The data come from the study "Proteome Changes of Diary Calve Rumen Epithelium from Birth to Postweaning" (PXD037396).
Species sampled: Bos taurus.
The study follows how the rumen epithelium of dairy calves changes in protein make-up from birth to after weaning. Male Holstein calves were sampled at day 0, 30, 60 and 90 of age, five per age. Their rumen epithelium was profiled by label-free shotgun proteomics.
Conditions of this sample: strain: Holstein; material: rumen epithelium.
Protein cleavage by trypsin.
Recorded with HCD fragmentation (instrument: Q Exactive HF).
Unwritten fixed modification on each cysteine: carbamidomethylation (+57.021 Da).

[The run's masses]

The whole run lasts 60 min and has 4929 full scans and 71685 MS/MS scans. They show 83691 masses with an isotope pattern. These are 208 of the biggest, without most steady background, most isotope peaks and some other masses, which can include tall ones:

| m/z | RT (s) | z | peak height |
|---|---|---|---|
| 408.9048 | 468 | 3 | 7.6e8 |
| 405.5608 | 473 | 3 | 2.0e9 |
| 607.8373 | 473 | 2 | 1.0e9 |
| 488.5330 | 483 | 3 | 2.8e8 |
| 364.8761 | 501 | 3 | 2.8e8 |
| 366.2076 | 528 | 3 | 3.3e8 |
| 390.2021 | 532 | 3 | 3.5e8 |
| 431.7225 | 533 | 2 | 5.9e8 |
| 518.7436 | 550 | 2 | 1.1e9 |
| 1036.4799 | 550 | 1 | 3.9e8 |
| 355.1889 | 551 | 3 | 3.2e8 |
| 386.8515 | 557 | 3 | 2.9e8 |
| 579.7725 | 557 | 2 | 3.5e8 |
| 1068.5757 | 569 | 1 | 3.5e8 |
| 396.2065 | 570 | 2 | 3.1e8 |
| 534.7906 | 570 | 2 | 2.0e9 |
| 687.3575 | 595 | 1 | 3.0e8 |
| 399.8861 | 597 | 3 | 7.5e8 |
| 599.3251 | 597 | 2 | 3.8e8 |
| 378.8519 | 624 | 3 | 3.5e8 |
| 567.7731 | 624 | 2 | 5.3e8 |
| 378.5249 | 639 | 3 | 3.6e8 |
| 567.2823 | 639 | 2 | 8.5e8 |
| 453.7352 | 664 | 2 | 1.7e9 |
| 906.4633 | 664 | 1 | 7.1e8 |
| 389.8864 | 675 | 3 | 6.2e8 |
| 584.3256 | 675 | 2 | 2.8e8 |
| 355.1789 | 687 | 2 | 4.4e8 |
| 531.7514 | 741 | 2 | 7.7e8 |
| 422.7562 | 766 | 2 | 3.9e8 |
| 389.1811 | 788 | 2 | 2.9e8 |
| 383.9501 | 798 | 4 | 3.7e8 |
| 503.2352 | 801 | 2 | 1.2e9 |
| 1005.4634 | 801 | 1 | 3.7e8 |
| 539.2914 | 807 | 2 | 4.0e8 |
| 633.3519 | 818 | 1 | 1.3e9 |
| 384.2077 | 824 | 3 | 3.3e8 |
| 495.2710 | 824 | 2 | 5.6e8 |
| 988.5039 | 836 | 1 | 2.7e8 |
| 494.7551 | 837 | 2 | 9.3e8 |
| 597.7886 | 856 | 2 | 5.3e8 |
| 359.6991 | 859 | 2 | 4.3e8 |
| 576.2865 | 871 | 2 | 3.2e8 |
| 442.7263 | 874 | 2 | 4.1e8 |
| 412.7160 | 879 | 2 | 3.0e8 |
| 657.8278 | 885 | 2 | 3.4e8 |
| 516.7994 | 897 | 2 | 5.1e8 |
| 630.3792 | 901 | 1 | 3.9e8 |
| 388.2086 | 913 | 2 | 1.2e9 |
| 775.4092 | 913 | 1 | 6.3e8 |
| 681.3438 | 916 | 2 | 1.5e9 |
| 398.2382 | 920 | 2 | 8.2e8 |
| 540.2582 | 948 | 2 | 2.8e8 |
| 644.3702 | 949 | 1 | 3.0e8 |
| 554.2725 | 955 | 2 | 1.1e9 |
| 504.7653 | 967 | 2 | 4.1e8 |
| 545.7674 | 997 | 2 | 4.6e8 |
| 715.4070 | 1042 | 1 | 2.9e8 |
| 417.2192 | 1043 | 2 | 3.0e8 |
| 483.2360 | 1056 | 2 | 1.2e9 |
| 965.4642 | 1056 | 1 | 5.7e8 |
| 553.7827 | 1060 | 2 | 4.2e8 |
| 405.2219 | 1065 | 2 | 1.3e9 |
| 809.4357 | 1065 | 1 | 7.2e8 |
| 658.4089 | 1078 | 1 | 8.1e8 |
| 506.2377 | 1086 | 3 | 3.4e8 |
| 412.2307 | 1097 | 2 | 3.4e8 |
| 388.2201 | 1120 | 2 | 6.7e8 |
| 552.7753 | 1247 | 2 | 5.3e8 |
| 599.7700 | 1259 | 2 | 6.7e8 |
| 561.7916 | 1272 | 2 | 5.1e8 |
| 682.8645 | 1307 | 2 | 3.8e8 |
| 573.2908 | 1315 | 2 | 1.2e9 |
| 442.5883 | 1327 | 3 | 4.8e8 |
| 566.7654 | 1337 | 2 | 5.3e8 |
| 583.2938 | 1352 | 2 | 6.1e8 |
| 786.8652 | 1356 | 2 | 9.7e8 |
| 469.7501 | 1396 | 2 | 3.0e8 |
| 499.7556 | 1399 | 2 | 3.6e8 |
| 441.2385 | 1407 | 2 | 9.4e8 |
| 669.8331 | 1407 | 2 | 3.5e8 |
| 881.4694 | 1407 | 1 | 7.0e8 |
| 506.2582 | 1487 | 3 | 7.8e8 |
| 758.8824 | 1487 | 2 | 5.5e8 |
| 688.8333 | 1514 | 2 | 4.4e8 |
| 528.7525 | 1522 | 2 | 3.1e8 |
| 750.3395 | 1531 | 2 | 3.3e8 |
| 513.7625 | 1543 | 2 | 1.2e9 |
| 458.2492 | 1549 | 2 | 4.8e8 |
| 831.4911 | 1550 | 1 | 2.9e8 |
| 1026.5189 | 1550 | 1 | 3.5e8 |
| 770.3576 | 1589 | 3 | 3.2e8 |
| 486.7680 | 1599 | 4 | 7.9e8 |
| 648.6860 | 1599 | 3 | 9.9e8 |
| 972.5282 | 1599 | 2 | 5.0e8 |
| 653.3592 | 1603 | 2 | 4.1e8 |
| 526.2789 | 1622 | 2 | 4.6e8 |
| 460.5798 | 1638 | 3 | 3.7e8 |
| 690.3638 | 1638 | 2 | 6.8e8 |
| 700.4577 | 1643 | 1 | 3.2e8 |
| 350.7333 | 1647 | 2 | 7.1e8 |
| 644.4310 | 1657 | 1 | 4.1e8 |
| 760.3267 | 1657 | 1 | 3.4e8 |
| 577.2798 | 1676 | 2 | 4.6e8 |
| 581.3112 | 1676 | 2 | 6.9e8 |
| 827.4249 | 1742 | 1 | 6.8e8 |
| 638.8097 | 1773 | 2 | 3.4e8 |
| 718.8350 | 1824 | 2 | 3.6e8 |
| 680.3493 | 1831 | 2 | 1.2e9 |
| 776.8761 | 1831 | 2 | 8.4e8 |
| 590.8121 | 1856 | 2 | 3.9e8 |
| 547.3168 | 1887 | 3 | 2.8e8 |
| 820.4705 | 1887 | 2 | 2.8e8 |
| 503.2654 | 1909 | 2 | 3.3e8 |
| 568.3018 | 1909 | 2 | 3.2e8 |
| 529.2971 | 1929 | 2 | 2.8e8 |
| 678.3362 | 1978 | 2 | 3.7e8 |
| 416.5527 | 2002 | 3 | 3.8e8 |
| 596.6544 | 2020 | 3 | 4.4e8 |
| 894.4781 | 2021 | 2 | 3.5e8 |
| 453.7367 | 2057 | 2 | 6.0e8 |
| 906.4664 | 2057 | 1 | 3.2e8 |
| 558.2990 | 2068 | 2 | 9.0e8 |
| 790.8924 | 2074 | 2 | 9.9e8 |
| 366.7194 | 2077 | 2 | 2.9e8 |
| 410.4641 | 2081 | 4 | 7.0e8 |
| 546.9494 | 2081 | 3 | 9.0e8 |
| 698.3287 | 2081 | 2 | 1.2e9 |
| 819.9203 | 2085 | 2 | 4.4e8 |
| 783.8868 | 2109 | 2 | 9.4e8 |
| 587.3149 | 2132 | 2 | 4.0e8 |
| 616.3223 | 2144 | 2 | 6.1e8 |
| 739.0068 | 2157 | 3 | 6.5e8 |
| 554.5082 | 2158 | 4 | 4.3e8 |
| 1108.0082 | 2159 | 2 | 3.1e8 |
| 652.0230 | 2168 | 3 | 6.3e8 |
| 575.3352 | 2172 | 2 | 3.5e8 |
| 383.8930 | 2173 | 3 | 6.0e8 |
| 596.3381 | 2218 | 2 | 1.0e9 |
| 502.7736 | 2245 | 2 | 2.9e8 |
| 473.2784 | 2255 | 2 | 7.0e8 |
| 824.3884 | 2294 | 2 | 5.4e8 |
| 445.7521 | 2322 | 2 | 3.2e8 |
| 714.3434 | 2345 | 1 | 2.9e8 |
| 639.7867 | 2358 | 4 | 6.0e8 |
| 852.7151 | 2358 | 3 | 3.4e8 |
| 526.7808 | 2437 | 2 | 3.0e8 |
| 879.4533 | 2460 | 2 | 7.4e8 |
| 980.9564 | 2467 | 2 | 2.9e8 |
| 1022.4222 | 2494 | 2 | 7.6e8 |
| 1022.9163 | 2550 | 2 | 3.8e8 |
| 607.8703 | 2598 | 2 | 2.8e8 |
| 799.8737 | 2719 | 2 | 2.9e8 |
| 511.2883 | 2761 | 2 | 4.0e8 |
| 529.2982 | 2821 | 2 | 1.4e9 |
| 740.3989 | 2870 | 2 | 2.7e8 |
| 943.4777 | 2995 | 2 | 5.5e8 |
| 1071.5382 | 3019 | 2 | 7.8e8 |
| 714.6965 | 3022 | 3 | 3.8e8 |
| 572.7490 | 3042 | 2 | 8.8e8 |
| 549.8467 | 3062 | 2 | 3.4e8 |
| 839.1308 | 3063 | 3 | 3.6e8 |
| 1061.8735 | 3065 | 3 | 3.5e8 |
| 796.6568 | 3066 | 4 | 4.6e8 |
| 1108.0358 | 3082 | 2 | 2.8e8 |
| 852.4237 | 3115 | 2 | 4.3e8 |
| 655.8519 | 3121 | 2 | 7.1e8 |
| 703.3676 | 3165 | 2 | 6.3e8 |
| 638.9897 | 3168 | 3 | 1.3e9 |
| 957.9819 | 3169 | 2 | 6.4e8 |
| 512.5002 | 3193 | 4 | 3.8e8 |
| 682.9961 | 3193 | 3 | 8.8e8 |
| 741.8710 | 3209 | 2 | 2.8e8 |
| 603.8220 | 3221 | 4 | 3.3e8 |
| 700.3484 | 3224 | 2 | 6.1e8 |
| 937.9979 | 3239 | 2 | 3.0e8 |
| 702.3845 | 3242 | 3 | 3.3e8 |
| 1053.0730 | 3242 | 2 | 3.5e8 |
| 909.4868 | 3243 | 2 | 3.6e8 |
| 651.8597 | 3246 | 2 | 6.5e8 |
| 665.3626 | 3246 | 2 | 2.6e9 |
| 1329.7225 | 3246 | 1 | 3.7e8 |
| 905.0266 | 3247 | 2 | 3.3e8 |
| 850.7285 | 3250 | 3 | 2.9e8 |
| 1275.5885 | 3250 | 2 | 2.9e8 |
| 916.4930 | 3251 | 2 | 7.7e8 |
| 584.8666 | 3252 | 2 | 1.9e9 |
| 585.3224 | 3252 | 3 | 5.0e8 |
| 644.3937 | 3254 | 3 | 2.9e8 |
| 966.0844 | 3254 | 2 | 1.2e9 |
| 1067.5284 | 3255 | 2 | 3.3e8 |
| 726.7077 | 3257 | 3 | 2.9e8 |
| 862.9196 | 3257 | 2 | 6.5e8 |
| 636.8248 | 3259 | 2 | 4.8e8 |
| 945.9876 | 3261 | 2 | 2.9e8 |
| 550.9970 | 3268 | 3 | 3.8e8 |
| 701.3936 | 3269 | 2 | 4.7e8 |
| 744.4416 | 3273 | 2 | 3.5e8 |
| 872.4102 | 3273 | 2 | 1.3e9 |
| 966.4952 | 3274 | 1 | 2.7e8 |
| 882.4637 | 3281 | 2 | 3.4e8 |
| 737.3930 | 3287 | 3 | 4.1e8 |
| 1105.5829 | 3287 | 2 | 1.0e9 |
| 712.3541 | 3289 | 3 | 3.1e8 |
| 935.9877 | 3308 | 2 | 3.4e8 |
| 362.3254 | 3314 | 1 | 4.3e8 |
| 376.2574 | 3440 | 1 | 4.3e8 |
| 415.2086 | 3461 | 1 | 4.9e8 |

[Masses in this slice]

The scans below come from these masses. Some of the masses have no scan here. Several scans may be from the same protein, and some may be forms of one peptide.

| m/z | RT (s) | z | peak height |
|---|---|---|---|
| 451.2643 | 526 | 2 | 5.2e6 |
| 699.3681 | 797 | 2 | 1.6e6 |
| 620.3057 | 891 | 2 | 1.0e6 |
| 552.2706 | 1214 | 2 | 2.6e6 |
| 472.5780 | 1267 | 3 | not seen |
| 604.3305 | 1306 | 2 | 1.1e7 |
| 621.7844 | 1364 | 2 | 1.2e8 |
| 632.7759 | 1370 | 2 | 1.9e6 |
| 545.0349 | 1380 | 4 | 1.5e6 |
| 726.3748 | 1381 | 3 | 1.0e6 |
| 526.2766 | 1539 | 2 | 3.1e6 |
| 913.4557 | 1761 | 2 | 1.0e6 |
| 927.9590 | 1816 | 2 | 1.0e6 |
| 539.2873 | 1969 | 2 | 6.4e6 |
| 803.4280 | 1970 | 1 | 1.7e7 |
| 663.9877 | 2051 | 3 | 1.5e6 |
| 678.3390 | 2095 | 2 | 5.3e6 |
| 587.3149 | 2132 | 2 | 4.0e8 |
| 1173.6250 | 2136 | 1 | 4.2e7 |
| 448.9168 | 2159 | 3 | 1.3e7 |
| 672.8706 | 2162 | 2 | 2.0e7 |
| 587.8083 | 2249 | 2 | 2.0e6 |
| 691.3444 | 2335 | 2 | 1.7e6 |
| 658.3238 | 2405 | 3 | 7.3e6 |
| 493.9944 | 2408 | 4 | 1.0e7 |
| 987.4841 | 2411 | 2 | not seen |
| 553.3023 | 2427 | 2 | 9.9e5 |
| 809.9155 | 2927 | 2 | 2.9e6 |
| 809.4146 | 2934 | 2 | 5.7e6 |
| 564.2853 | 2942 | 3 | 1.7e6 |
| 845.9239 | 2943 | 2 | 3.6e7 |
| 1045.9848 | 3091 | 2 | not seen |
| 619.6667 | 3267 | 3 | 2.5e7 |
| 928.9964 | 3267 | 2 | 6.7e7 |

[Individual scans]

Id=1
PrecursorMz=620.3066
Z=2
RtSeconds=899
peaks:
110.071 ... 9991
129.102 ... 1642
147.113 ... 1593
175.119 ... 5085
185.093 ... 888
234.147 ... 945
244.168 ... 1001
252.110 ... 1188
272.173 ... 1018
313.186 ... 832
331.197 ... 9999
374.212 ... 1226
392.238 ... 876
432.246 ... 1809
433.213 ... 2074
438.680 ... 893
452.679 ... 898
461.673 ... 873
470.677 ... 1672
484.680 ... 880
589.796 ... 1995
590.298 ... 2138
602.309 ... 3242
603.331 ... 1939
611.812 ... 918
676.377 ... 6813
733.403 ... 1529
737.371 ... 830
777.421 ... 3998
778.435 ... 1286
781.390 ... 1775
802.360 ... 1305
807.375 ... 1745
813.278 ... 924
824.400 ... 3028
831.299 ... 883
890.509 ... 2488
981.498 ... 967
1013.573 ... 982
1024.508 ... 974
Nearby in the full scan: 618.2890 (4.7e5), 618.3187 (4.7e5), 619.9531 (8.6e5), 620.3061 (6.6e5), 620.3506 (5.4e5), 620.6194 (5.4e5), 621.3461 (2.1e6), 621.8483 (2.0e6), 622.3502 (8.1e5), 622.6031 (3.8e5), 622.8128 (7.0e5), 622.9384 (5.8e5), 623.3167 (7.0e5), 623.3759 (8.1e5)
Call: QSTVSFR[+0.9840]SGGGR
Conf.: 0.75
Also possible: none of these (prob. 0.25)
Source protein: Keratin, type II cytoskeletal 5 (KRT5, Q5XQN5) (or a close relative), if the peptide is right
Marked peaks: 175.119 y1+; 433.213 y5+; 590.298 y6+; 737.371 y7+; 807.375 y8-NH3+; 824.400 y8+; 1024.508 y10+

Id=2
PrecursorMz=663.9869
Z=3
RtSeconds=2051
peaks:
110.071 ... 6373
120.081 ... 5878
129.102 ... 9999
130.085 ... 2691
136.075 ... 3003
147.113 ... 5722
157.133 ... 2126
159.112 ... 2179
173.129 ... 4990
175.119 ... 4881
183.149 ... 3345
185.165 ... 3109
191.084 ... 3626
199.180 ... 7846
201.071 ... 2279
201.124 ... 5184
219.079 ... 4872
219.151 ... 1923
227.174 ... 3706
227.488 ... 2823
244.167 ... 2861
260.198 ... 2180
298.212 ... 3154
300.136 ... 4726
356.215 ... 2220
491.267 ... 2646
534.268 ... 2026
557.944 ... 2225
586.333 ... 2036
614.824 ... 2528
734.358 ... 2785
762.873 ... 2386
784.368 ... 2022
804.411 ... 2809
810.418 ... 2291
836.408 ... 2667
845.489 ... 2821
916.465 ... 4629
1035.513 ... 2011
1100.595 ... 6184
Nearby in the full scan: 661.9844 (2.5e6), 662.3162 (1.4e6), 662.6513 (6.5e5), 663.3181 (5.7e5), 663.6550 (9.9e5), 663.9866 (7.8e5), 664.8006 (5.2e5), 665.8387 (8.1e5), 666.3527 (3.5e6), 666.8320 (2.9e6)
Call: MSVFGHSM[+15.9949]GGHGALICALK via the M+1 peak
Conf.: 0.90
Source protein: S-formylglutathione hydrolase (ESD, Q08E20)
Marked peaks: 110.071 imm H; 120.081 imm F; 129.102 y1-H2O+; 130.085 y1-NH3+; 147.113 y1+; 191.084 a2+; 201.071 b2-H2O+; 219.079 b2+; 260.198 y2+; 298.212 ALI internal; 300.136 b3-H2O+; 491.267 y4+; 557.944 y16+++; 734.358 y14++; 762.873 y15++; 804.411 y16-CH4SO++; 836.408 y16++; 845.489 y8+

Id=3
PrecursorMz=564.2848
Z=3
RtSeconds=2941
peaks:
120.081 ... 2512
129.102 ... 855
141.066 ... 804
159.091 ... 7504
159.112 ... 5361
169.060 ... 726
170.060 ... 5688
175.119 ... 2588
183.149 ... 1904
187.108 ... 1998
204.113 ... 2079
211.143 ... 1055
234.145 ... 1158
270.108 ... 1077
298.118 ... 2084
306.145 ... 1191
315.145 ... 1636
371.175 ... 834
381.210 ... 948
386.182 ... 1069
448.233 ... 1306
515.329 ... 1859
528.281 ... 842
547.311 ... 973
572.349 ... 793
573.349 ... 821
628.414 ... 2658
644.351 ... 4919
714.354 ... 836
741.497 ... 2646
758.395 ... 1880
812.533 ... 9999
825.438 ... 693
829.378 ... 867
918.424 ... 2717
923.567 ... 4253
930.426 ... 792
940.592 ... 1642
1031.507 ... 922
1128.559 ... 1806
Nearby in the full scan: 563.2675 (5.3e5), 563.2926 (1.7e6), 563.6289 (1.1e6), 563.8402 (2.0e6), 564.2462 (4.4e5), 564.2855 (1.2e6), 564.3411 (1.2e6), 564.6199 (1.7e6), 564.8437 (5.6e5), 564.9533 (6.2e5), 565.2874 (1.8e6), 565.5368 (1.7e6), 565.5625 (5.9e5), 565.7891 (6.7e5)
Call: SVSAFAPLCNPVLCR
Conf.: 0.99
Source protein: S-formylglutathione hydrolase (ESD, Q08E20)
Marked peaks: 120.081 imm F; 159.112 a2+; 175.119 y1+; 187.108 b2+; 306.145 SAF internal; 371.175 PLC internal; 448.233 y3+; 644.351 y5+; 758.395 y6+; 918.424 y7+; 1031.507 y8+; 1128.559 y9+
Apparently also in the isolation window: WQALLVQIR (2+, m/z 563.84): 315.145 b2+; 386.182 b3+; 515.329 y4+; 628.414 y5+; 741.497 y6+; 812.533 y7+; 940.592 y8+

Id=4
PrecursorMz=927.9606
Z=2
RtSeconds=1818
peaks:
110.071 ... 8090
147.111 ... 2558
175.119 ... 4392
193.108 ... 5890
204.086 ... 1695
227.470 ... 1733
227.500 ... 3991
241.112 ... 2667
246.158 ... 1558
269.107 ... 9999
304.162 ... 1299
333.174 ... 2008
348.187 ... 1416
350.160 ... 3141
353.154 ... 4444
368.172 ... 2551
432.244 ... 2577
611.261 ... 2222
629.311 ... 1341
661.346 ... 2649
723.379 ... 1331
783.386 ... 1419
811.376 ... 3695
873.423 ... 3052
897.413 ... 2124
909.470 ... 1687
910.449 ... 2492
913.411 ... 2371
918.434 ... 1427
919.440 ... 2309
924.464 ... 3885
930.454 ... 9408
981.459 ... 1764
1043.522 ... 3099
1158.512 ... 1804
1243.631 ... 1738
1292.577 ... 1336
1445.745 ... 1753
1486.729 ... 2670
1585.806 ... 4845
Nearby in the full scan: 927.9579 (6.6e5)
Call: HMVGADSLIGPDTQVGEK via the M+1 peak
Conf.: 0.99
Source protein: Translation initiation factor eIF2B subunit gamma (EIF2B3, A5PJI7)
Marked peaks: 110.071 imm H; 147.111 y1+; 241.112 a2+; 269.107 b2+; 333.174 y3+; 350.160 b3-H2O+; 368.172 b3+; 432.244 y4+; 611.261 b6+; 661.346 y6+; 811.376 b8+; 873.423 y8+; 913.411 y9-NH3+; 918.434 parent-H2O++; 924.464 b9+; 930.454 y9+; 981.459 b10+; 1043.522 y10+; 1243.631 y12+; 1486.729 y15+; 1585.806 y16+

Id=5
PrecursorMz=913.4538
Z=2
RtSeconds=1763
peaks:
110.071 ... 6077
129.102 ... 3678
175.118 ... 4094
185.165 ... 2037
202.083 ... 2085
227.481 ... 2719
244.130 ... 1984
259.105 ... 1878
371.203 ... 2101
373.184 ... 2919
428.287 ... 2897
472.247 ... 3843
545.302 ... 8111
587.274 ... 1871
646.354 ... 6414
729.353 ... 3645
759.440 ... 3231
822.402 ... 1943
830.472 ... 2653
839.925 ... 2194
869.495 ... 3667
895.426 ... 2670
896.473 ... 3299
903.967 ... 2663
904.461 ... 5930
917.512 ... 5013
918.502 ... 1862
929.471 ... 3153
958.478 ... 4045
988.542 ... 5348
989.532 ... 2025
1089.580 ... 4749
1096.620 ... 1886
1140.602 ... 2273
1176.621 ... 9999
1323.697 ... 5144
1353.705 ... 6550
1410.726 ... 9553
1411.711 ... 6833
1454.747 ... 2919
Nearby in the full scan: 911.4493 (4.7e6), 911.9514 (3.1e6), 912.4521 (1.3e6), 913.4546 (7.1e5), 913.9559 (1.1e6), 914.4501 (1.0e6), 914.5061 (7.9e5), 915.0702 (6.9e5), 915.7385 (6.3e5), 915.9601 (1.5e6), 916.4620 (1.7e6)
Call: SGGGRSFSTASAITPSVSR via the M+1 peak
Conf.: 0.90
Source protein: Keratin, type II cytoskeletal 5 (KRT5, Q5XQN5) (or a close relative)
Marked peaks: 175.118 y1+; 202.083 b3+; 259.105 b4+; 545.302 y5+; 646.354 y6+; 759.440 y7+; 830.472 y8+; 903.967 parent-H2O++; 904.461 parent-NH3++; 917.512 y9+; 988.542 y10+; 1089.580 y11+; 1176.621 y12+; 1323.697 y13+; 1410.726 y14+

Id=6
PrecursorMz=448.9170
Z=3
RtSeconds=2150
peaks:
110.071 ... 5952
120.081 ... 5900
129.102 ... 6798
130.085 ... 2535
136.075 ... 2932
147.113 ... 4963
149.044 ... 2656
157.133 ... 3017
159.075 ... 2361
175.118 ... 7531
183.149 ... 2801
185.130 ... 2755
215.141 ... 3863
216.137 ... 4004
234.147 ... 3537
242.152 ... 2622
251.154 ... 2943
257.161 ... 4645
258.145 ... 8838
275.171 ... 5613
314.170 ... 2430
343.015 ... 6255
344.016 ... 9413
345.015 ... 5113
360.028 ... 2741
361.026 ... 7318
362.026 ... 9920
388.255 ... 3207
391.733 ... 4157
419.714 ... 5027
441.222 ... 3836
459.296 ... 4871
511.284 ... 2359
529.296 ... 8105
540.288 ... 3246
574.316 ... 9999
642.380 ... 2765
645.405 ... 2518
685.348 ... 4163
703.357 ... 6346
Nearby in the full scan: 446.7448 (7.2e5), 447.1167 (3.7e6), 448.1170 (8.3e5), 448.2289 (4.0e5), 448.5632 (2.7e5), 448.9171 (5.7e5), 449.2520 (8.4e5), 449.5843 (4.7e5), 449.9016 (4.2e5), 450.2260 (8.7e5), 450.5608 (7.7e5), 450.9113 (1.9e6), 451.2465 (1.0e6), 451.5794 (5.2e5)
Call: SKLAELEDALQK
Conf.: 0.99
Source protein: Keratin, type II cytoskeletal 5 (KRT5, Q5XQN5) (or a close relative)
Marked peaks: 129.102 y1-H2O+; 130.085 y1-NH3+; 147.113 y1+; 216.137 b2+; 257.161 y2-H2O+; 258.145 y2-NH3+; 275.171 y2+; 314.170 LAE internal; 388.255 y3+; 459.296 y4+; 511.284 b5-H2O+; 529.296 b5+; 574.316 y5+; 642.380 b6+; 685.348 y6-H2O+; 703.357 y6+

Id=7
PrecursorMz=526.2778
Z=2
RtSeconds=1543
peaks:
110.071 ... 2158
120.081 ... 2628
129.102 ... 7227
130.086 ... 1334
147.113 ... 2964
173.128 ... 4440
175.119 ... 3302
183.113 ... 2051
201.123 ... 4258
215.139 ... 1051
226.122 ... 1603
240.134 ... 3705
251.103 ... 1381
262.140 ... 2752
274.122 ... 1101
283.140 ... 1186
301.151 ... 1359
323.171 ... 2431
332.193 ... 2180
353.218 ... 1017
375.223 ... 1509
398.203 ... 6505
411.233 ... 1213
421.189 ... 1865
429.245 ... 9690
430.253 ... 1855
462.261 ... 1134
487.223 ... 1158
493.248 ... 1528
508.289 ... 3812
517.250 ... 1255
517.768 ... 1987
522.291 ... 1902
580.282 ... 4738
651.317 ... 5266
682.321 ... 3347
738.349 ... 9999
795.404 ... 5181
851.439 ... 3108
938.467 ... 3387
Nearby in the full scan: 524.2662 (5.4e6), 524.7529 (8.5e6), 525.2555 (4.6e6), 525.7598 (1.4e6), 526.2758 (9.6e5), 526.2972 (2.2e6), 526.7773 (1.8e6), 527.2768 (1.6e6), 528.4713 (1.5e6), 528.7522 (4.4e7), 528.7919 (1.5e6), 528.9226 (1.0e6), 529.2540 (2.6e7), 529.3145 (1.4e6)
Call: ISISASGGGFR
Conf.: 0.99
Source protein: Keratin, type II cytoskeletal 5 (KRT5, Q5XQN5) (or a close relative)
Marked peaks: 120.081 imm F; 173.128 a2+; 175.119 y1+; 183.113 b2-H2O+; 201.123 b2+; 493.248 y5+; 517.768 parent-NH3++; 580.282 y6+; 651.317 y7+; 738.349 y8+; 851.439 y9+; 938.467 y10+

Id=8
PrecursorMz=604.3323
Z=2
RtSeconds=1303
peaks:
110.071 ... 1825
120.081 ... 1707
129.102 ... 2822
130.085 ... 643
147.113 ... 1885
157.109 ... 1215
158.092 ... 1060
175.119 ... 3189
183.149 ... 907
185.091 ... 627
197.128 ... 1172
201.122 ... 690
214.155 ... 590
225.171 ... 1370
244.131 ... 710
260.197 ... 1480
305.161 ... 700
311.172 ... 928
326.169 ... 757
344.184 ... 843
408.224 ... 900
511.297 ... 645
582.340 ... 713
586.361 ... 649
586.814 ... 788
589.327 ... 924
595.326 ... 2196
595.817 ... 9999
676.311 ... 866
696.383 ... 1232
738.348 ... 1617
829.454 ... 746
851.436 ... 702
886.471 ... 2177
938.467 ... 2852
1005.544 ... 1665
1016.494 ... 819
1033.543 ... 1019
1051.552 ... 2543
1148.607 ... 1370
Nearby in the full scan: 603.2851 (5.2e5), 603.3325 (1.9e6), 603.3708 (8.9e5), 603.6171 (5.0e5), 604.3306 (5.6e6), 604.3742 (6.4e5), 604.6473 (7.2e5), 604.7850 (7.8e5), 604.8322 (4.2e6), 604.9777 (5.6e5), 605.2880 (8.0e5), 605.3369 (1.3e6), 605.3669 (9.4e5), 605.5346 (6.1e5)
Against scan 7, this peptide measures about 156.11 Da heavier. The peaks in common include that scan's y1+, y8+, y9+ and y10+.
Call: RISISASGGGFR
Conf.: 0.99
Source protein: Keratin, type II cytoskeletal 5 (KRT5, Q5XQN5) (or a close relative)
Marked peaks: 120.081 imm F; 157.109 y1-H2O+; 158.092 y1-NH3+; 175.119 y1+; 201.122 IS internal; 305.161 y2-NH3+; 595.326 parent-H2O++; 595.817 parent-NH3++; 738.348 y8+; 829.454 b9+; 851.436 y9+; 886.471 b10+; 938.467 y10+; 1005.544 a11+; 1033.543 b11+; 1051.552 y11+

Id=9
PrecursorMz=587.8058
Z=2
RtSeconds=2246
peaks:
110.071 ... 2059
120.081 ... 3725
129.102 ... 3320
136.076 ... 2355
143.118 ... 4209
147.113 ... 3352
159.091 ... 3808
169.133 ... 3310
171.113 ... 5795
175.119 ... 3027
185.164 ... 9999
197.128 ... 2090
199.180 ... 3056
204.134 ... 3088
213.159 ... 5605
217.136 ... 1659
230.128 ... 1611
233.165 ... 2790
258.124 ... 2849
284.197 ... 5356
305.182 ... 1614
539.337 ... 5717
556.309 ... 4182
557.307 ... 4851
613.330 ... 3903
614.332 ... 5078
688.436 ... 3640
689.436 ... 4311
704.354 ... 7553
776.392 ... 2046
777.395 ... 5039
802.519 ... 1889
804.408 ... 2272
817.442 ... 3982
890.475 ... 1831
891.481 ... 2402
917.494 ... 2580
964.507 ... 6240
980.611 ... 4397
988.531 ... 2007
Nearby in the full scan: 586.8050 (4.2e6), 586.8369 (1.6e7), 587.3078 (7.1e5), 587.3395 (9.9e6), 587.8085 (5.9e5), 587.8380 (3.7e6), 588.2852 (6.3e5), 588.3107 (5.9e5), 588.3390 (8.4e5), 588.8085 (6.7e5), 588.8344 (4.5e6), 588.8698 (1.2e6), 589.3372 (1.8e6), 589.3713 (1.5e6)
Call: WALLQ[+0.9840]EQGTK
Conf.: 0.55
Also possible: WALLQEQ[+0.9840]GTK (prob. 0.25); none of these (prob. 0.20)
Localization is not certain.
Source protein: Keratin, type II cytoskeletal 5 (KRT5, Q5XQN5) (or a close relative), if the peptide is right
Marked peaks (best match): 129.102 y1-H2O+; 147.113 y1+; 159.091 imm W; 230.128 a2+; 258.124 b2+; 305.182 y3+; 613.330 b5+; 804.408 y7+; 917.494 y8+; 988.531 y9+

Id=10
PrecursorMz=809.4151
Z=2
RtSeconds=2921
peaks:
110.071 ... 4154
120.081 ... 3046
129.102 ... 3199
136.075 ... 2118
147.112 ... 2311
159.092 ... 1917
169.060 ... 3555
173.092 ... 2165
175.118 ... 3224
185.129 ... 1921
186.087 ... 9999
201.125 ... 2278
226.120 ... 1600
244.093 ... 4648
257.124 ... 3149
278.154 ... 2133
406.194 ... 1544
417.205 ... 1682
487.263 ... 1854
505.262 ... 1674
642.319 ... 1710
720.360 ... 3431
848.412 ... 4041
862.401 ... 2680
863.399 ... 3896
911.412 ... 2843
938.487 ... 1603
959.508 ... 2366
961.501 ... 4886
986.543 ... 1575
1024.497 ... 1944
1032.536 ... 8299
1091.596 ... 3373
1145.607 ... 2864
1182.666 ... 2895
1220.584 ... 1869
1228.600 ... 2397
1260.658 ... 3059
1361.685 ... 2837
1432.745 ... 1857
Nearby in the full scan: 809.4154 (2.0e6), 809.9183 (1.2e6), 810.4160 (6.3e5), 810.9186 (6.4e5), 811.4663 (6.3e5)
Call: GQATDIAIQAEEIMK
Conf.: 0.99
Source protein: ATP-dependent Clp protease proteolytic subunit, mitochondrial (CLPP, Q2KHU4)
Marked peaks: 129.102 y1-H2O+; 147.112 y1+; 169.060 b2-NH3+; 173.092 AT internal; 185.129 IA internal; 186.087 b2+; 257.124 b3+; 278.154 y2+; 720.360 y6+; 848.412 y7+; 961.501 y8+; 1032.536 y9+; 1145.607 y10+; 1260.658 y11+; 1361.685 y12+; 1432.745 y13+
Apparently also in the isolation window: DQFGFINYEVGDSK (2+, m/z 809.87): 244.093 b2+; 406.194 y4+; 505.262 y5+; 911.412 y8+; 1024.497 y9+

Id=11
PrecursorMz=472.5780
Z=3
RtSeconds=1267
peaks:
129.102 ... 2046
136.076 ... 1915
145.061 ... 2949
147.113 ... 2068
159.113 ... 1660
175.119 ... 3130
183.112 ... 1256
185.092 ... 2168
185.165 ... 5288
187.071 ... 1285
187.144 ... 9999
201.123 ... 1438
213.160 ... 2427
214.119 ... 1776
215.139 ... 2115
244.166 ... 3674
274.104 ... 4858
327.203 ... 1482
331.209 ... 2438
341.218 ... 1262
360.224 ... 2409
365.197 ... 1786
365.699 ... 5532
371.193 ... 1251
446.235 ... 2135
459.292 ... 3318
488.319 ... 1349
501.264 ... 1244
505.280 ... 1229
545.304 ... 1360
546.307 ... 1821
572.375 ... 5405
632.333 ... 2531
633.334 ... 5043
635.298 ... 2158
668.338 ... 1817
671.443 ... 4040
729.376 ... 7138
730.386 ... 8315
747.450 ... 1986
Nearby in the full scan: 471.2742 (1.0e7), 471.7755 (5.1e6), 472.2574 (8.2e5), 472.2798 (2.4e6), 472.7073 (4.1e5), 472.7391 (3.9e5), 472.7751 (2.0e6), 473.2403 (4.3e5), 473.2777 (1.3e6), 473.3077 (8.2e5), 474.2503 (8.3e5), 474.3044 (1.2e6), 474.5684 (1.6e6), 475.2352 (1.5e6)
Call: KAFTGYLGTDQSK
Conf.: 0.90
Source protein: S-formylglutathione hydrolase (ESD, Q08E20)
Marked peaks: 129.102 y1-H2O+; 136.076 imm Y; 147.113 y1+; 183.112 b2-NH3+; 505.280 b5+; 635.298 y6+; 668.338 b6+; 730.386 y7-H2O+

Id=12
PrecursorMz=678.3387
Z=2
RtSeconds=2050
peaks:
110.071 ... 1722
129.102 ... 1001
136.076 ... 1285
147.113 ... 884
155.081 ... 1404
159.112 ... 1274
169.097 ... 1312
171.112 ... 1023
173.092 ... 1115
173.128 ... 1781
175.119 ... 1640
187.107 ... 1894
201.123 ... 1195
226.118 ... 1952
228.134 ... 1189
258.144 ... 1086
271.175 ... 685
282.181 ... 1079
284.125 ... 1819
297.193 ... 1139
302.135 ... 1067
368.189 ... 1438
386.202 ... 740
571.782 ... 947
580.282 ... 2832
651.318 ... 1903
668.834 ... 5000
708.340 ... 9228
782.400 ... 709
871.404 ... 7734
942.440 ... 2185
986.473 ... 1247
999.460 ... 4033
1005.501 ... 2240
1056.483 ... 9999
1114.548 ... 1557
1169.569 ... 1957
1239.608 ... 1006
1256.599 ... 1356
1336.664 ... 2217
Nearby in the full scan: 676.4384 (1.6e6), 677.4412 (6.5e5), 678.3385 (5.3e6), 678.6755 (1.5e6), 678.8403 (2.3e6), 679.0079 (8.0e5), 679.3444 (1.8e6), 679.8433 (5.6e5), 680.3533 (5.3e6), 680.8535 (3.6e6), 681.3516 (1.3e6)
Call: VSLGGAYGAGGFGSR
Conf.: 0.99
Source protein: Keratin, type II cytoskeletal 5 (KRT5, Q5XQN5) (or a close relative)
Marked peaks: 136.076 imm Y; 159.112 a2+; 169.097 b2-H2O+; 171.112 LG internal; 173.128 SL-CO internal; 175.119 y1+; 187.107 b2+; 201.123 SL internal; 228.134 LGG internal; 258.144 SLG internal; 282.181 b3-H2O+; 580.282 y6+; 651.318 y7+; 708.340 y8+; 871.404 y9+; 942.440 y10+; 999.460 y11+; 1056.483 y12+; 1169.569 y13+; 1256.599 y14+

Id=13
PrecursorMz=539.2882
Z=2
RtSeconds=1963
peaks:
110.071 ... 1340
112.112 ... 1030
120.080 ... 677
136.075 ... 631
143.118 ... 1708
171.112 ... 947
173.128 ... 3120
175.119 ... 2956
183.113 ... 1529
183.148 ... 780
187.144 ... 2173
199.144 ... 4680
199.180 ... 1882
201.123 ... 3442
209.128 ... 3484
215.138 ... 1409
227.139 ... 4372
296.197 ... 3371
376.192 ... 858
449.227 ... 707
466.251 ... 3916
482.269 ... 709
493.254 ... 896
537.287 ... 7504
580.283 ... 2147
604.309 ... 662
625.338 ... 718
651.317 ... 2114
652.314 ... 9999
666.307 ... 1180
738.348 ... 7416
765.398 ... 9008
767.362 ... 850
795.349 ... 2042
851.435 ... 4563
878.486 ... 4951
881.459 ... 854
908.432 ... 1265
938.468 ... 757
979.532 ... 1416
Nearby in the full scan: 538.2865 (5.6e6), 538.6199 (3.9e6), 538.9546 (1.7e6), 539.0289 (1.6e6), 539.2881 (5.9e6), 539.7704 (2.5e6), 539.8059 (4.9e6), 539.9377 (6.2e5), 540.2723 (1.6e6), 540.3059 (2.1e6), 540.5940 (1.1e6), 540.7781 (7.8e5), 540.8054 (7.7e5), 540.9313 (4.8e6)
Compared with scan 7, the neutral mass is about 26.02 Da heavier. Shared peaks include that scan's y1+, y5+, y6+, y7+, y8+, y9+ and y10+. Moved by the same mass: scan 7's b2+ to 227.139.
Call: [+26.0157]-ISISASGGGFR
Conf.: 0.85
Also possible: none of these (prob. 0.15)
Source protein: Keratin, type II cytoskeletal 5 (KRT5, Q5XQN5) (or a close relative)
Marked peaks: 112.112 a1+; 120.080 imm F; 175.119 y1+; 199.144 a2+; 209.128 b2-H2O+; 227.139 b2+; 493.254 y5+; 580.283 y6+; 651.317 y7+; 738.348 y8+; 851.435 y9+; 938.468 y10+

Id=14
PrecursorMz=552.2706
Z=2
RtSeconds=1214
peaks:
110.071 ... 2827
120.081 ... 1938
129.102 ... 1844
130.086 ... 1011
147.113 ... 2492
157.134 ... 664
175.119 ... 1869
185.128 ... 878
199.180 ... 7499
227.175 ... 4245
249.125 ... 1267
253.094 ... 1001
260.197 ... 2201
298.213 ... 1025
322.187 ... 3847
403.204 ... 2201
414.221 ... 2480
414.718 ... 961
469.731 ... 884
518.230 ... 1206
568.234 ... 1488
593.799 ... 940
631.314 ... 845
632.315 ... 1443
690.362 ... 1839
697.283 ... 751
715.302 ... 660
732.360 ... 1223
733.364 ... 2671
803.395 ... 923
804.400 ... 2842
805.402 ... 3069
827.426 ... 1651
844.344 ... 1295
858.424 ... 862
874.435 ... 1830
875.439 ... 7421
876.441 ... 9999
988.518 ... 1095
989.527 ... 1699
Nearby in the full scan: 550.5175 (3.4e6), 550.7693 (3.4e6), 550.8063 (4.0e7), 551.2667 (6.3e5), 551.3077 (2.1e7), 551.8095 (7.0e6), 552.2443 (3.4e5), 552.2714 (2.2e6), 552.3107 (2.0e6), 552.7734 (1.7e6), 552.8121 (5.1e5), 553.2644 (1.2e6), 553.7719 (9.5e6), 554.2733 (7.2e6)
Call: FEHDSVELK
Conf.: 0.99
Source protein: S-formylglutathione hydrolase (ESD, Q08E20)
Marked peaks: 110.071 imm H; 120.081 imm F; 129.102 y1-H2O+; 130.086 y1-NH3+; 147.113 y1+; 249.125 a2+; 260.197 y2+; 414.221 y7++; 469.731 y8-H2O++; 690.362 y6+; 697.283 b6-H2O+; 715.302 b6+; 827.426 y7+; 844.344 b7+

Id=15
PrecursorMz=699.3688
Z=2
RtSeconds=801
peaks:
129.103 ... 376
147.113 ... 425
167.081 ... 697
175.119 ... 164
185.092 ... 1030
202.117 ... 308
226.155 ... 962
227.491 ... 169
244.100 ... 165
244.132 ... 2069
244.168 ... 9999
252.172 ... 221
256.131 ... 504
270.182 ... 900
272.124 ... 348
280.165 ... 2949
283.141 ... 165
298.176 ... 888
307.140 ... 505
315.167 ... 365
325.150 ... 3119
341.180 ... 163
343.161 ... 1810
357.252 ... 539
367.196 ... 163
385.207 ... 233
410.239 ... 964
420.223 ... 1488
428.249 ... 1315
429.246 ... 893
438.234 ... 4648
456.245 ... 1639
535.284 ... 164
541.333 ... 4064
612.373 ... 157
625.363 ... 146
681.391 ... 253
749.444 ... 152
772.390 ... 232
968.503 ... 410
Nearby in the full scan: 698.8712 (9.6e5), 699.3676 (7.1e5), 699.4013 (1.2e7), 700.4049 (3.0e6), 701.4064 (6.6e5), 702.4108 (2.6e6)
Call: KGQESLEPVPGQK via the M+1 peak
Conf.: 0.30
Also possible: none of these (prob. 0.70)
Source protein: Translation initiation factor eIF2B subunit gamma (EIF2B3, A5PJI7), if the peptide is right
Marked peaks: 129.103 y1-H2O+; 147.113 y1+; 315.167 y3-NH3+; 429.246 y4+; 625.363 y6+; 772.390 b7+; 968.503 b9+

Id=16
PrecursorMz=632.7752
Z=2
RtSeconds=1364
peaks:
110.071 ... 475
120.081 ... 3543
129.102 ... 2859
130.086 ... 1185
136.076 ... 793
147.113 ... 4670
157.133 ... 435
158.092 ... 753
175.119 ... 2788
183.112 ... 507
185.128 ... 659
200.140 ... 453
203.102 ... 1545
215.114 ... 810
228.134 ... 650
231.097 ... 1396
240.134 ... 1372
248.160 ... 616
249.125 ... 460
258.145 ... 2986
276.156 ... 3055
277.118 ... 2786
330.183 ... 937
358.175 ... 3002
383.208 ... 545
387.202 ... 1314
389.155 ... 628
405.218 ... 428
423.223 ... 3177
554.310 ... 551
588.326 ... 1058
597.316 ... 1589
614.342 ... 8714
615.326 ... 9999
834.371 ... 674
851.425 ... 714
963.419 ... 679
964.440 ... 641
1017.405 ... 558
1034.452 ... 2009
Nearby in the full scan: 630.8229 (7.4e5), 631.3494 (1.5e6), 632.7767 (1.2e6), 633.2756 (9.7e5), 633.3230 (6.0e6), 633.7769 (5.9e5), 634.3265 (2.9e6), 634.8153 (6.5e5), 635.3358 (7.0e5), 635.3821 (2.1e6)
Call: TEAESWYQTK with a sodium ion in place of a proton (+21.982 Da) (unlocalised)
Conf.: 0.40
Also possible: none of these (prob. 0.60)
Source protein: Keratin, type II cytoskeletal 5 (KRT5, Q5XQN5) (or a close relative), if the peptide is right
Marked peaks: 129.102 y1-H2O+; 130.086 y1-NH3+; 136.076 imm Y; 147.113 y1+; 203.102 a2+; 231.097 b2+; 248.160 y2+; 963.419 y7+; 1017.405 b8+; 1034.452 y8+

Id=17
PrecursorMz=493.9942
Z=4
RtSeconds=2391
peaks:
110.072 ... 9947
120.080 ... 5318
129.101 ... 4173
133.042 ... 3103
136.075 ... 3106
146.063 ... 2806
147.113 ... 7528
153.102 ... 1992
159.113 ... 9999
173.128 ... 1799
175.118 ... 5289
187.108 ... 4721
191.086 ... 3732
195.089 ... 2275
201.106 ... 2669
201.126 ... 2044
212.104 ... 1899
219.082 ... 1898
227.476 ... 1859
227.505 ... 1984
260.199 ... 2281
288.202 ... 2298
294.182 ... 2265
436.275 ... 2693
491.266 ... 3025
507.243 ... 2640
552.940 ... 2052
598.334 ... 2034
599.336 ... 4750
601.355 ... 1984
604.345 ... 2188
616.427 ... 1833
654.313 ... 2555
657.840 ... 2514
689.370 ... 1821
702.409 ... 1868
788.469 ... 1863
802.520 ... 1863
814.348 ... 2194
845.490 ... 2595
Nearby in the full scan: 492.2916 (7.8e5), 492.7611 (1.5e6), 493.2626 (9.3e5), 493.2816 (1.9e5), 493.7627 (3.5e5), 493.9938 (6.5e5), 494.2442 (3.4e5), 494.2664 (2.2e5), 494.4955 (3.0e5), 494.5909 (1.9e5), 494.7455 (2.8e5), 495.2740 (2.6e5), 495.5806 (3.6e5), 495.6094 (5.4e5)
Call: MSVFGHSMGGHGALICALK
Conf.: 0.90
Source protein: S-formylglutathione hydrolase (ESD, Q08E20)
Marked peaks: 110.072 imm H; 120.080 imm F; 129.101 y1-H2O+; 133.042 imm C(cam); 147.113 y1+; 191.086 a2+; 219.082 b2+; 260.199 y2+; 491.266 y4+; 604.345 y5+; 657.840 y13++; 788.469 y7+; 845.490 y8+

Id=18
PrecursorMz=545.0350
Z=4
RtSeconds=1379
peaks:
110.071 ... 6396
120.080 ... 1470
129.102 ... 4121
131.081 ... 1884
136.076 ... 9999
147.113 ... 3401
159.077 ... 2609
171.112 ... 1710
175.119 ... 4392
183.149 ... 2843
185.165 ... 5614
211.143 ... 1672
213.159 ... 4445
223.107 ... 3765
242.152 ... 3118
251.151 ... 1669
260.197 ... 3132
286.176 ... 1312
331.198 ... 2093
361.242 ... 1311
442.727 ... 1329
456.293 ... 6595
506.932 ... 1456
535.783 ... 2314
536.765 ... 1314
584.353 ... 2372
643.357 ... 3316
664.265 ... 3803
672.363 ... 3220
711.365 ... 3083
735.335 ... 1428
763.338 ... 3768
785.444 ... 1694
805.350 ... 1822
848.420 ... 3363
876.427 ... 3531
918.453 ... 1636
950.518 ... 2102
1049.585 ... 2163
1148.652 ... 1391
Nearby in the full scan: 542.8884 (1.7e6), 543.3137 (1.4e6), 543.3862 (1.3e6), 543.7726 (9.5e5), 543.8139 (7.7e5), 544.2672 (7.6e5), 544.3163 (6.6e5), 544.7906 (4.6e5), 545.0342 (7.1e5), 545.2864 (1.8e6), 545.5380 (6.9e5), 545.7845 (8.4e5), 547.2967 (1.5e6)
Call: ASYNNTQIHVVSAAHQPLAR
Conf.: 0.90
Source protein: Small ribosomal subunit protein uS11m (MRPS11, P82911)
Marked peaks: 110.071 imm H; 131.081 a2+; 136.076 imm Y; 159.077 b2+; 175.119 y1+; 286.176 VVS internal; 456.293 y4+; 584.353 y5+; 643.357 y12++; 950.518 y9+; 1049.585 y10+; 1148.652 y11+

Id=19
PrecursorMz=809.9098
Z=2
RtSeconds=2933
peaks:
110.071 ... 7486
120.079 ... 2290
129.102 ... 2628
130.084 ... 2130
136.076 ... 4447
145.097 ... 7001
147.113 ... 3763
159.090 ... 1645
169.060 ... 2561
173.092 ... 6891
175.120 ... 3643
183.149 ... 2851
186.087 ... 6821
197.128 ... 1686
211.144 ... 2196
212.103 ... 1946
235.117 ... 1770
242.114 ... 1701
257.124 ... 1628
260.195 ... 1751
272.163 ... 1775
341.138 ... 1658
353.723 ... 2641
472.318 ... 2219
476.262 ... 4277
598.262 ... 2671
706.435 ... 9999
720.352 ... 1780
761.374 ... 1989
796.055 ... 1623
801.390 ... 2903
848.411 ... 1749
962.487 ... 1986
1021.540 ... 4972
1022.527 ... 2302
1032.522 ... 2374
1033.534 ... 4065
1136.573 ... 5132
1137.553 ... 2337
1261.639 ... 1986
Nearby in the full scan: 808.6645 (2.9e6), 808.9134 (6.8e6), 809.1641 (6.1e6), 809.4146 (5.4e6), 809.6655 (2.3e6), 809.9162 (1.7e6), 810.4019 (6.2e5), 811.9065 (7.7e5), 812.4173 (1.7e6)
Against scan 10, the neutral mass is about 0.99 Da heavier. Recurring here: that scan's b2+, b3+, y1+ and y6+. Shifted by that mass: scan 10's y8+ to 962.487, y9+ to 1033.534, y11+ to 1261.639.
Call: GQATDIAIQ[+0.9840]AEEIMK
Conf.: 0.75
Also possible: none of these (prob. 0.25)
Source protein: ATP-dependent Clp protease proteolytic subunit, mitochondrial (CLPP, Q2KHU4), if the peptide is right
Marked peaks: 129.102 y1-H2O+; 130.084 y1-NH3+; 147.113 y1+; 169.060 b2-NH3+; 186.087 b2+; 257.124 b3+; 720.352 y6+; 801.390 parent-NH3++; 962.487 y8+; 1033.534 y9+; 1261.639 y11+

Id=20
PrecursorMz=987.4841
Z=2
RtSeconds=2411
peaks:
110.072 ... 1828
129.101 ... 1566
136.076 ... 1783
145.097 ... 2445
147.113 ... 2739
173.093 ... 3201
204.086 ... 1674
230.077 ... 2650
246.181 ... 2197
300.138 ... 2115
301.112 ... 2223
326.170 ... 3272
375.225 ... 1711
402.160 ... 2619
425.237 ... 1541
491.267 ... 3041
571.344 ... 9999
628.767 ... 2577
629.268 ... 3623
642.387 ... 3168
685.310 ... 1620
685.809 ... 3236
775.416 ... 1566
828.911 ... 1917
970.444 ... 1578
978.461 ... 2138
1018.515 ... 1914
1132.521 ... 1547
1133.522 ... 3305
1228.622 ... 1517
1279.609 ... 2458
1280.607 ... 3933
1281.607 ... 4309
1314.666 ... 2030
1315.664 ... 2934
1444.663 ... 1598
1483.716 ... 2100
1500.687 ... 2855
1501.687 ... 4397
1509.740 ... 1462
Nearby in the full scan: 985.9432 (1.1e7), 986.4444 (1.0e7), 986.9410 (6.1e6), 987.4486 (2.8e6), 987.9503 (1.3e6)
Call: MSVFGHSMGGHGALICALK via the M+1 peak
Conf.: 0.85
Also possible: none of these (prob. 0.15)
Source protein: S-formylglutathione hydrolase (ESD, Q08E20)
Marked peaks: 110.072 imm H; 129.101 y1-H2O+; 147.113 y1+; 300.138 b3-H2O+; 491.267 y4+; 628.767 b13++; 629.268 b13++ iso1; 685.310 b14++; 685.809 b14++ iso1; 978.461 parent-NH3++; 1314.666 y13+; 1315.664 y13+ iso1

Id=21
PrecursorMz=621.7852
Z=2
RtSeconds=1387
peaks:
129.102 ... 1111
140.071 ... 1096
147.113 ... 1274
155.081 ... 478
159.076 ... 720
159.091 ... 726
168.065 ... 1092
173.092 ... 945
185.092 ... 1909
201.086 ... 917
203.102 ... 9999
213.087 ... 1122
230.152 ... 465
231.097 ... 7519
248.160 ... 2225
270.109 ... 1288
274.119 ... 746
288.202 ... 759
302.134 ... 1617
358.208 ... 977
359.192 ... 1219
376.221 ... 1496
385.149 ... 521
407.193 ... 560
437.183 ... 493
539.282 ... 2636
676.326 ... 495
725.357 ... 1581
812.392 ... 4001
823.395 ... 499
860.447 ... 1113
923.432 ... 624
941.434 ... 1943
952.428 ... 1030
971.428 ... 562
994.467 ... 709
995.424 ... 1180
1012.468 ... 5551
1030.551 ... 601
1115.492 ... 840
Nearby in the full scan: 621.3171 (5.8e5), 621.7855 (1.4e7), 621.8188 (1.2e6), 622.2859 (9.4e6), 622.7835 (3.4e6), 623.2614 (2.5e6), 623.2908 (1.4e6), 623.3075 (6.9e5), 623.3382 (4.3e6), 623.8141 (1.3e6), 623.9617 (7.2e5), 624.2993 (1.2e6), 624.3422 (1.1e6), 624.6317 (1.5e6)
Call: TEAESWYQTK
Conf.: 0.99
Source protein: Keratin, type II cytoskeletal 5 (KRT5, Q5XQN5) (or a close relative)
Marked peaks: 129.102 y1-H2O+; 147.113 y1+; 159.091 imm W; 173.092 EA-CO internal; 201.086 EA internal; 203.102 a2+; 213.087 b2-H2O+; 230.152 y2-H2O+; 231.097 b2+; 248.160 y2+; 274.119 SW internal; 302.134 b3+; 358.208 y3-H2O+; 359.192 y3-NH3+; 376.221 y3+; 437.183 SWY internal; 539.282 y4+; 725.357 y5+; 812.392 y6+; 923.432 y7-H2O+; 941.434 y7+; 994.467 y8-H2O+; 1012.468 y8+

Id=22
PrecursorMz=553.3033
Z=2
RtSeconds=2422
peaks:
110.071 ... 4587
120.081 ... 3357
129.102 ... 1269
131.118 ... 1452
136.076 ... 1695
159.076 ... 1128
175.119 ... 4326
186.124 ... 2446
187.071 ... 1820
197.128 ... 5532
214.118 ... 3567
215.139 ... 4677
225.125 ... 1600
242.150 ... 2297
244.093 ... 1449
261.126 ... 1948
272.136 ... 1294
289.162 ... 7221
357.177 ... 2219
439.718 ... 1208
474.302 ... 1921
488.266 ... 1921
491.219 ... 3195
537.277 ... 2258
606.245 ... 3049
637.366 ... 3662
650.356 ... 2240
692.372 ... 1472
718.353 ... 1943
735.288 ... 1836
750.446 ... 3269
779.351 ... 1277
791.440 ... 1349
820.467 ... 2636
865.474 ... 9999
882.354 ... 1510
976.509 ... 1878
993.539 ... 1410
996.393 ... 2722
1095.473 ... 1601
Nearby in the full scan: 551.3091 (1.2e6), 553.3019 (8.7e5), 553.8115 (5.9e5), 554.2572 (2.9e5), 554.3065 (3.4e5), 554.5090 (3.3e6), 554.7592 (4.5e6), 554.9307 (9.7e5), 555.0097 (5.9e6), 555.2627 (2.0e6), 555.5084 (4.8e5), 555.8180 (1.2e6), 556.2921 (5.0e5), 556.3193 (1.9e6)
Call: GEVGLLFTNR
Conf.: 0.99
Source protein: mRNA turnover protein 4 homolog (MRTO4, A4FV84)
Marked peaks: 120.081 imm F; 159.076 a2+; 175.119 y1+; 187.071 b2+; 272.136 y2-NH3+; 289.162 y2+; 537.277 y4+; 650.356 y5+; 820.467 y7+

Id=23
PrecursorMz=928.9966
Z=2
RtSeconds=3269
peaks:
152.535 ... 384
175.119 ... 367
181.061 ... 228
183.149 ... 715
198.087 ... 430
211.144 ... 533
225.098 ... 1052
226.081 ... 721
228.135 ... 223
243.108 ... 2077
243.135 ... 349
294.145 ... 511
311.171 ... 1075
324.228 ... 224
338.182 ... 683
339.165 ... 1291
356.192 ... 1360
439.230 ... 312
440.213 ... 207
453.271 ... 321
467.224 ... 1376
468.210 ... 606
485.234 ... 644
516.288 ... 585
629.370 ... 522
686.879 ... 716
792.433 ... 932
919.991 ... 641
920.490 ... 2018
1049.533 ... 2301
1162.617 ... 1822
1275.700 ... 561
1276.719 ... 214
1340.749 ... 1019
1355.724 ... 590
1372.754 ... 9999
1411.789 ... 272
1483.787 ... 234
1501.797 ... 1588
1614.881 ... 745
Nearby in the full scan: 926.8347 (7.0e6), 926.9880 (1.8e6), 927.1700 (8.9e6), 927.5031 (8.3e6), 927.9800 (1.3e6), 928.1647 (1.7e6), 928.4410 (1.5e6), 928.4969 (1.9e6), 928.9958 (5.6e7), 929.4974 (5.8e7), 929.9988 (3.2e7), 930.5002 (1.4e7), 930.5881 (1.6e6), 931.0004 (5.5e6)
Call: QNLEPLLEQYINNLR
Conf.: 0.99
Source protein: Keratin, type II cytoskeletal 5 (KRT5, Q5XQN5) (or a close relative)
Marked peaks: 175.119 y1+; 183.149 PL-CO internal; 211.144 PL internal; 225.098 b2-H2O+; 226.081 b2-NH3+; 228.135 NL internal; 243.108 b2+; 243.135 LE internal; 324.228 PLL internal; 338.182 b3-H2O+; 339.165 b3-NH3+; 356.192 b3+; 453.271 LEPL internal; 467.224 b4-H2O+; 468.210 b4-NH3+; 485.234 b4+; 516.288 y4+; 629.370 y5+; 686.879 y11++; 792.433 y6+; 919.991 parent-H2O++; 920.490 y7+; 1049.533 y8+; 1162.617 y9+; 1275.700 y10+; 1355.724 y11-NH3+; 1372.754 y11+; 1483.787 y12-H2O+; 1501.797 y12+; 1614.881 y13+

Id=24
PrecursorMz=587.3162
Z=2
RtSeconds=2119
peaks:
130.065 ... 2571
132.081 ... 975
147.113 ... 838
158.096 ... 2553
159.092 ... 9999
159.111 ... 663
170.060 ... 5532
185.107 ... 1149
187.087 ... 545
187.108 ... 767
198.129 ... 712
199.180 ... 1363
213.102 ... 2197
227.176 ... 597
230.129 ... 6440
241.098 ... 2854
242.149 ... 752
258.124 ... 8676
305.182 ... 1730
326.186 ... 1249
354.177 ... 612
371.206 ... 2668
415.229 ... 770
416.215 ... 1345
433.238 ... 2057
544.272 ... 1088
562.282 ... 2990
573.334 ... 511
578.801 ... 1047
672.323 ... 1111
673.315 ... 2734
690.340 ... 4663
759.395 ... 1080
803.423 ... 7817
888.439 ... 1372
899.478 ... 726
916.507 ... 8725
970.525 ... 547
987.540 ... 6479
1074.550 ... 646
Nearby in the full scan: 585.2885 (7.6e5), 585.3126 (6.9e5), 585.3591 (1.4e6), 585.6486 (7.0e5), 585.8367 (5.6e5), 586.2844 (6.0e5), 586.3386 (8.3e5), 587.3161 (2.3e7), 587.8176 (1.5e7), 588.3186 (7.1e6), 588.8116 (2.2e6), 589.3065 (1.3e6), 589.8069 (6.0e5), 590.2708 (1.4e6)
Call: WALLQEQGTK
Conf.: 0.99
Source protein: Keratin, type II cytoskeletal 5 (KRT5, Q5XQN5) (or a close relative)
Marked peaks: 147.113 y1+; 159.092 imm W; 199.180 LL-CO internal; 227.176 LL internal; 230.129 a2+; 242.149 LQ internal; 258.124 b2+; 305.182 y3+; 371.206 b3+; 415.229 y4-H2O+; 416.215 y4-NH3+; 433.238 y4+; 544.272 y5-H2O+; 562.282 y5+; 578.801 parent-NH3++; 672.323 y6-H2O+; 673.315 y6-NH3+; 690.340 y6+; 803.423 y7+; 899.478 y8-NH3+; 916.507 y8+; 970.525 y9-NH3+; 987.540 y9+

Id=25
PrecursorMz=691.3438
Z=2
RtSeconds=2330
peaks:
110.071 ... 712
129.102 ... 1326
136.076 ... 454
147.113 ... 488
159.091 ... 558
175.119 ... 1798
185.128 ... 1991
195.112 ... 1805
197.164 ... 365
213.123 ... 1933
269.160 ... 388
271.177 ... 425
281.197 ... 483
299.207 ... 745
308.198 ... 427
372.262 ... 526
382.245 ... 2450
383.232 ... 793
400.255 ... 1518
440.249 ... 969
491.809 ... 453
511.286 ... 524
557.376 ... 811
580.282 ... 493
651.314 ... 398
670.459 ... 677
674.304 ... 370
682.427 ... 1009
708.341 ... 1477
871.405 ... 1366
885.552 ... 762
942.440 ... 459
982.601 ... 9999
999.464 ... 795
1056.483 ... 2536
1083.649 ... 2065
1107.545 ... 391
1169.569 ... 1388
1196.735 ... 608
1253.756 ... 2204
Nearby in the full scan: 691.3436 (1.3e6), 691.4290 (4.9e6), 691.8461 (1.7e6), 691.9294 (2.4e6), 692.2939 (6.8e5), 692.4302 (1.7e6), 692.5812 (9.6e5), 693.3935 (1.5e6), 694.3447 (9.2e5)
Compared with scan 12, the neutral mass is about 26.01 Da heavier. Recurring here: that scan's y6+, y7+, y8+, y9+, y10+, y11+, y12+ and y13+. Moved by the same mass: scan 12's b2+ to 213.123.
Call: [+26.0157]-VSLGGAYGAGGFGSR
Conf.: 0.85
Also possible: none of these (prob. 0.15)
Source protein: Keratin, type II cytoskeletal 5 (KRT5, Q5XQN5) (or a close relative)
Marked peaks: 136.076 imm Y; 175.119 y1+; 185.128 a2+; 195.112 b2-H2O+; 213.123 b2+; 308.198 b3-H2O+; 383.232 b4+; 440.249 b5+; 511.286 b6+; 580.282 y6+; 651.314 y7+; 708.341 y8+; 871.405 y9+; 942.440 y10+; 999.464 y11+; 1056.483 y12+; 1169.569 y13+

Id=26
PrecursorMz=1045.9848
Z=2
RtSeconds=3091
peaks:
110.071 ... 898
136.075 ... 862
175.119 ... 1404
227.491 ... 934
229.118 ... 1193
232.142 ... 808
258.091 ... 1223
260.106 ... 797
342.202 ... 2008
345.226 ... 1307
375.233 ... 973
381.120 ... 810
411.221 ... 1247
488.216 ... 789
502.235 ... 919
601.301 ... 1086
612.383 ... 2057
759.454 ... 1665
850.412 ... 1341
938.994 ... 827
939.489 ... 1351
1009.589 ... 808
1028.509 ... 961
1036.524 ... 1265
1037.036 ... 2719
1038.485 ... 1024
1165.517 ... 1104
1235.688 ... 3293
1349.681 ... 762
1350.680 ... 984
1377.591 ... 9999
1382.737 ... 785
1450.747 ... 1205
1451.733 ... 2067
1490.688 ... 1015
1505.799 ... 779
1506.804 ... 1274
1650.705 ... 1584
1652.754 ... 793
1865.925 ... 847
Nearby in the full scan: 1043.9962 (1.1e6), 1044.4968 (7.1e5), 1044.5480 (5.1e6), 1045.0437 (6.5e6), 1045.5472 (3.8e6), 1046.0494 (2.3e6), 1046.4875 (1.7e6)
Call: LDIVCIPDEADMGTADSLR
Conf.: 0.99
Source protein: Translation initiation factor eIF2B subunit gamma (EIF2B3, A5PJI7)
Marked peaks: 175.119 y1+; 229.118 b2+; 342.202 b3+; 375.233 y3+; 488.216 DIVC internal; 601.301 b5+; 850.412 y8+; 1165.517 y11+; 1377.591 y13+; 1490.688 y14+; 1650.705 y15+

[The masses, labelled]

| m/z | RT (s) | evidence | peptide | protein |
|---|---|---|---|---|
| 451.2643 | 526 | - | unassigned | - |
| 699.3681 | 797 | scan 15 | KGQESLEPVPGQK via the M+1 peak (only a guess) | EIF2B3, if the peptide is right |
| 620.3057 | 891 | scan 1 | QSTVSFR[+0.9840]SGGGR (uncertain) | KRT5 (or a close relative), if the peptide is right |
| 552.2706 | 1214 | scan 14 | FEHDSVELK | ESD |
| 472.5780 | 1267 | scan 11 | KAFTGYLGTDQSK | ESD |
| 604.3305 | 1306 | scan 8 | RISISASGGGFR | KRT5 (or a close relative) |
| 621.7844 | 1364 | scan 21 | TEAESWYQTK | KRT5 (or a close relative) |
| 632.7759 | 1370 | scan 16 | TEAESWYQTK with a sodium ion in place of a proton (+21.982 Da) (unlocalised) (only a guess) | KRT5 (or a close relative), if the peptide is right |
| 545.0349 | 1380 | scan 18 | ASYNNTQIHVVSAAHQPLAR | MRPS11 |
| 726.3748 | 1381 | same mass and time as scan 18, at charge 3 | ASYNNTQIHVVSAAHQPLAR | MRPS11 |
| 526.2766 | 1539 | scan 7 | ISISASGGGFR | KRT5 (or a close relative) |
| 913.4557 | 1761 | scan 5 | SGGGRSFSTASAITPSVSR via the M+1 peak | KRT5 (or a close relative) |
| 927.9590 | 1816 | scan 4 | HMVGADSLIGPDTQVGEK via the M+1 peak | EIF2B3 |
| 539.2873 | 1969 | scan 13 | [+26.0157]-ISISASGGGFR | KRT5 (or a close relative) |
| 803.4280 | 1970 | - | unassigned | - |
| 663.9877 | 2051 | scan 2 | MSVFGHSM[+15.9949]GGHGALICALK via the M+1 peak | ESD |
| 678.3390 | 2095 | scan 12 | VSLGGAYGAGGFGSR | KRT5 (or a close relative) |
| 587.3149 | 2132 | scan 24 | WALLQEQGTK | KRT5 (or a close relative) |
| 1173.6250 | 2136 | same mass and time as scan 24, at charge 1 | WALLQEQGTK | KRT5 (or a close relative) |
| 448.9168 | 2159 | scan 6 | SKLAELEDALQK | KRT5 (or a close relative) |
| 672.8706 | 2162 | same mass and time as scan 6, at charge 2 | SKLAELEDALQK | KRT5 (or a close relative) |
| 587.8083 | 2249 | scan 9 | WALLQ[+0.9840]EQGTK (uncertain) | KRT5 (or a close relative), if the peptide is right |
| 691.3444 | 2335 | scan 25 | [+26.0157]-VSLGGAYGAGGFGSR | KRT5 (or a close relative) |
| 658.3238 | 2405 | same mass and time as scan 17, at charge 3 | MSVFGHSMGGHGALICALK | ESD |
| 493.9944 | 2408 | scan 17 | MSVFGHSMGGHGALICALK | ESD |
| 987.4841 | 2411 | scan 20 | MSVFGHSMGGHGALICALK via the M+1 peak | ESD |
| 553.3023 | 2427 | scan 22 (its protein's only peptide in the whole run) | GEVGLLFTNR | MRTO4 (rests on one peptide) |
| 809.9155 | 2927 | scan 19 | GQATDIAIQ[+0.9840]AEEIMK (uncertain) | CLPP, if the peptide is right |
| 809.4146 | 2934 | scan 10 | GQATDIAIQAEEIMK | CLPP |
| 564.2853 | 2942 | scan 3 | SVSAFAPLCNPVLCR | ESD |
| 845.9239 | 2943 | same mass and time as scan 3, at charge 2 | SVSAFAPLCNPVLCR | ESD |
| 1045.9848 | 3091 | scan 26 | LDIVCIPDEADMGTADSLR | EIF2B3 |
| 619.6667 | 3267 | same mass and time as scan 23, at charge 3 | QNLEPLLEQYINNLR | KRT5 (or a close relative) |
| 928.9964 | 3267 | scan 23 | QNLEPLLEQYINNLR | KRT5 (or a close relative) |

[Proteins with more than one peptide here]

- Scans 2, 3, 11, 14, 17 and 20: 4 peptides of S-formylglutathione hydrolase (ESD, Q08E20). These scans cover residues 19-27, 143-161, 168-182 and 186-198 of its 282 residues.
- Scans 4 and 26: 2 peptides of Translation initiation factor eIF2B subunit gamma (EIF2B3, A5PJI7). These scans cover residues 74-92 and 351-368 of its 452 residues. Scan 15 may belong here too.
- Scans 5, 6, 7, 8, 12, 13, 21, 23, 24 and 25: 8 peptides of Keratin, type II cytoskeletal 5 (KRT5, Q5XQN5). These scans cover residues 11-29, 49-63, 73-84, 201-210, 214-228, 356-365 and 431-442 of its 601 residues. Scans 1, 9 and 16 may belong here too.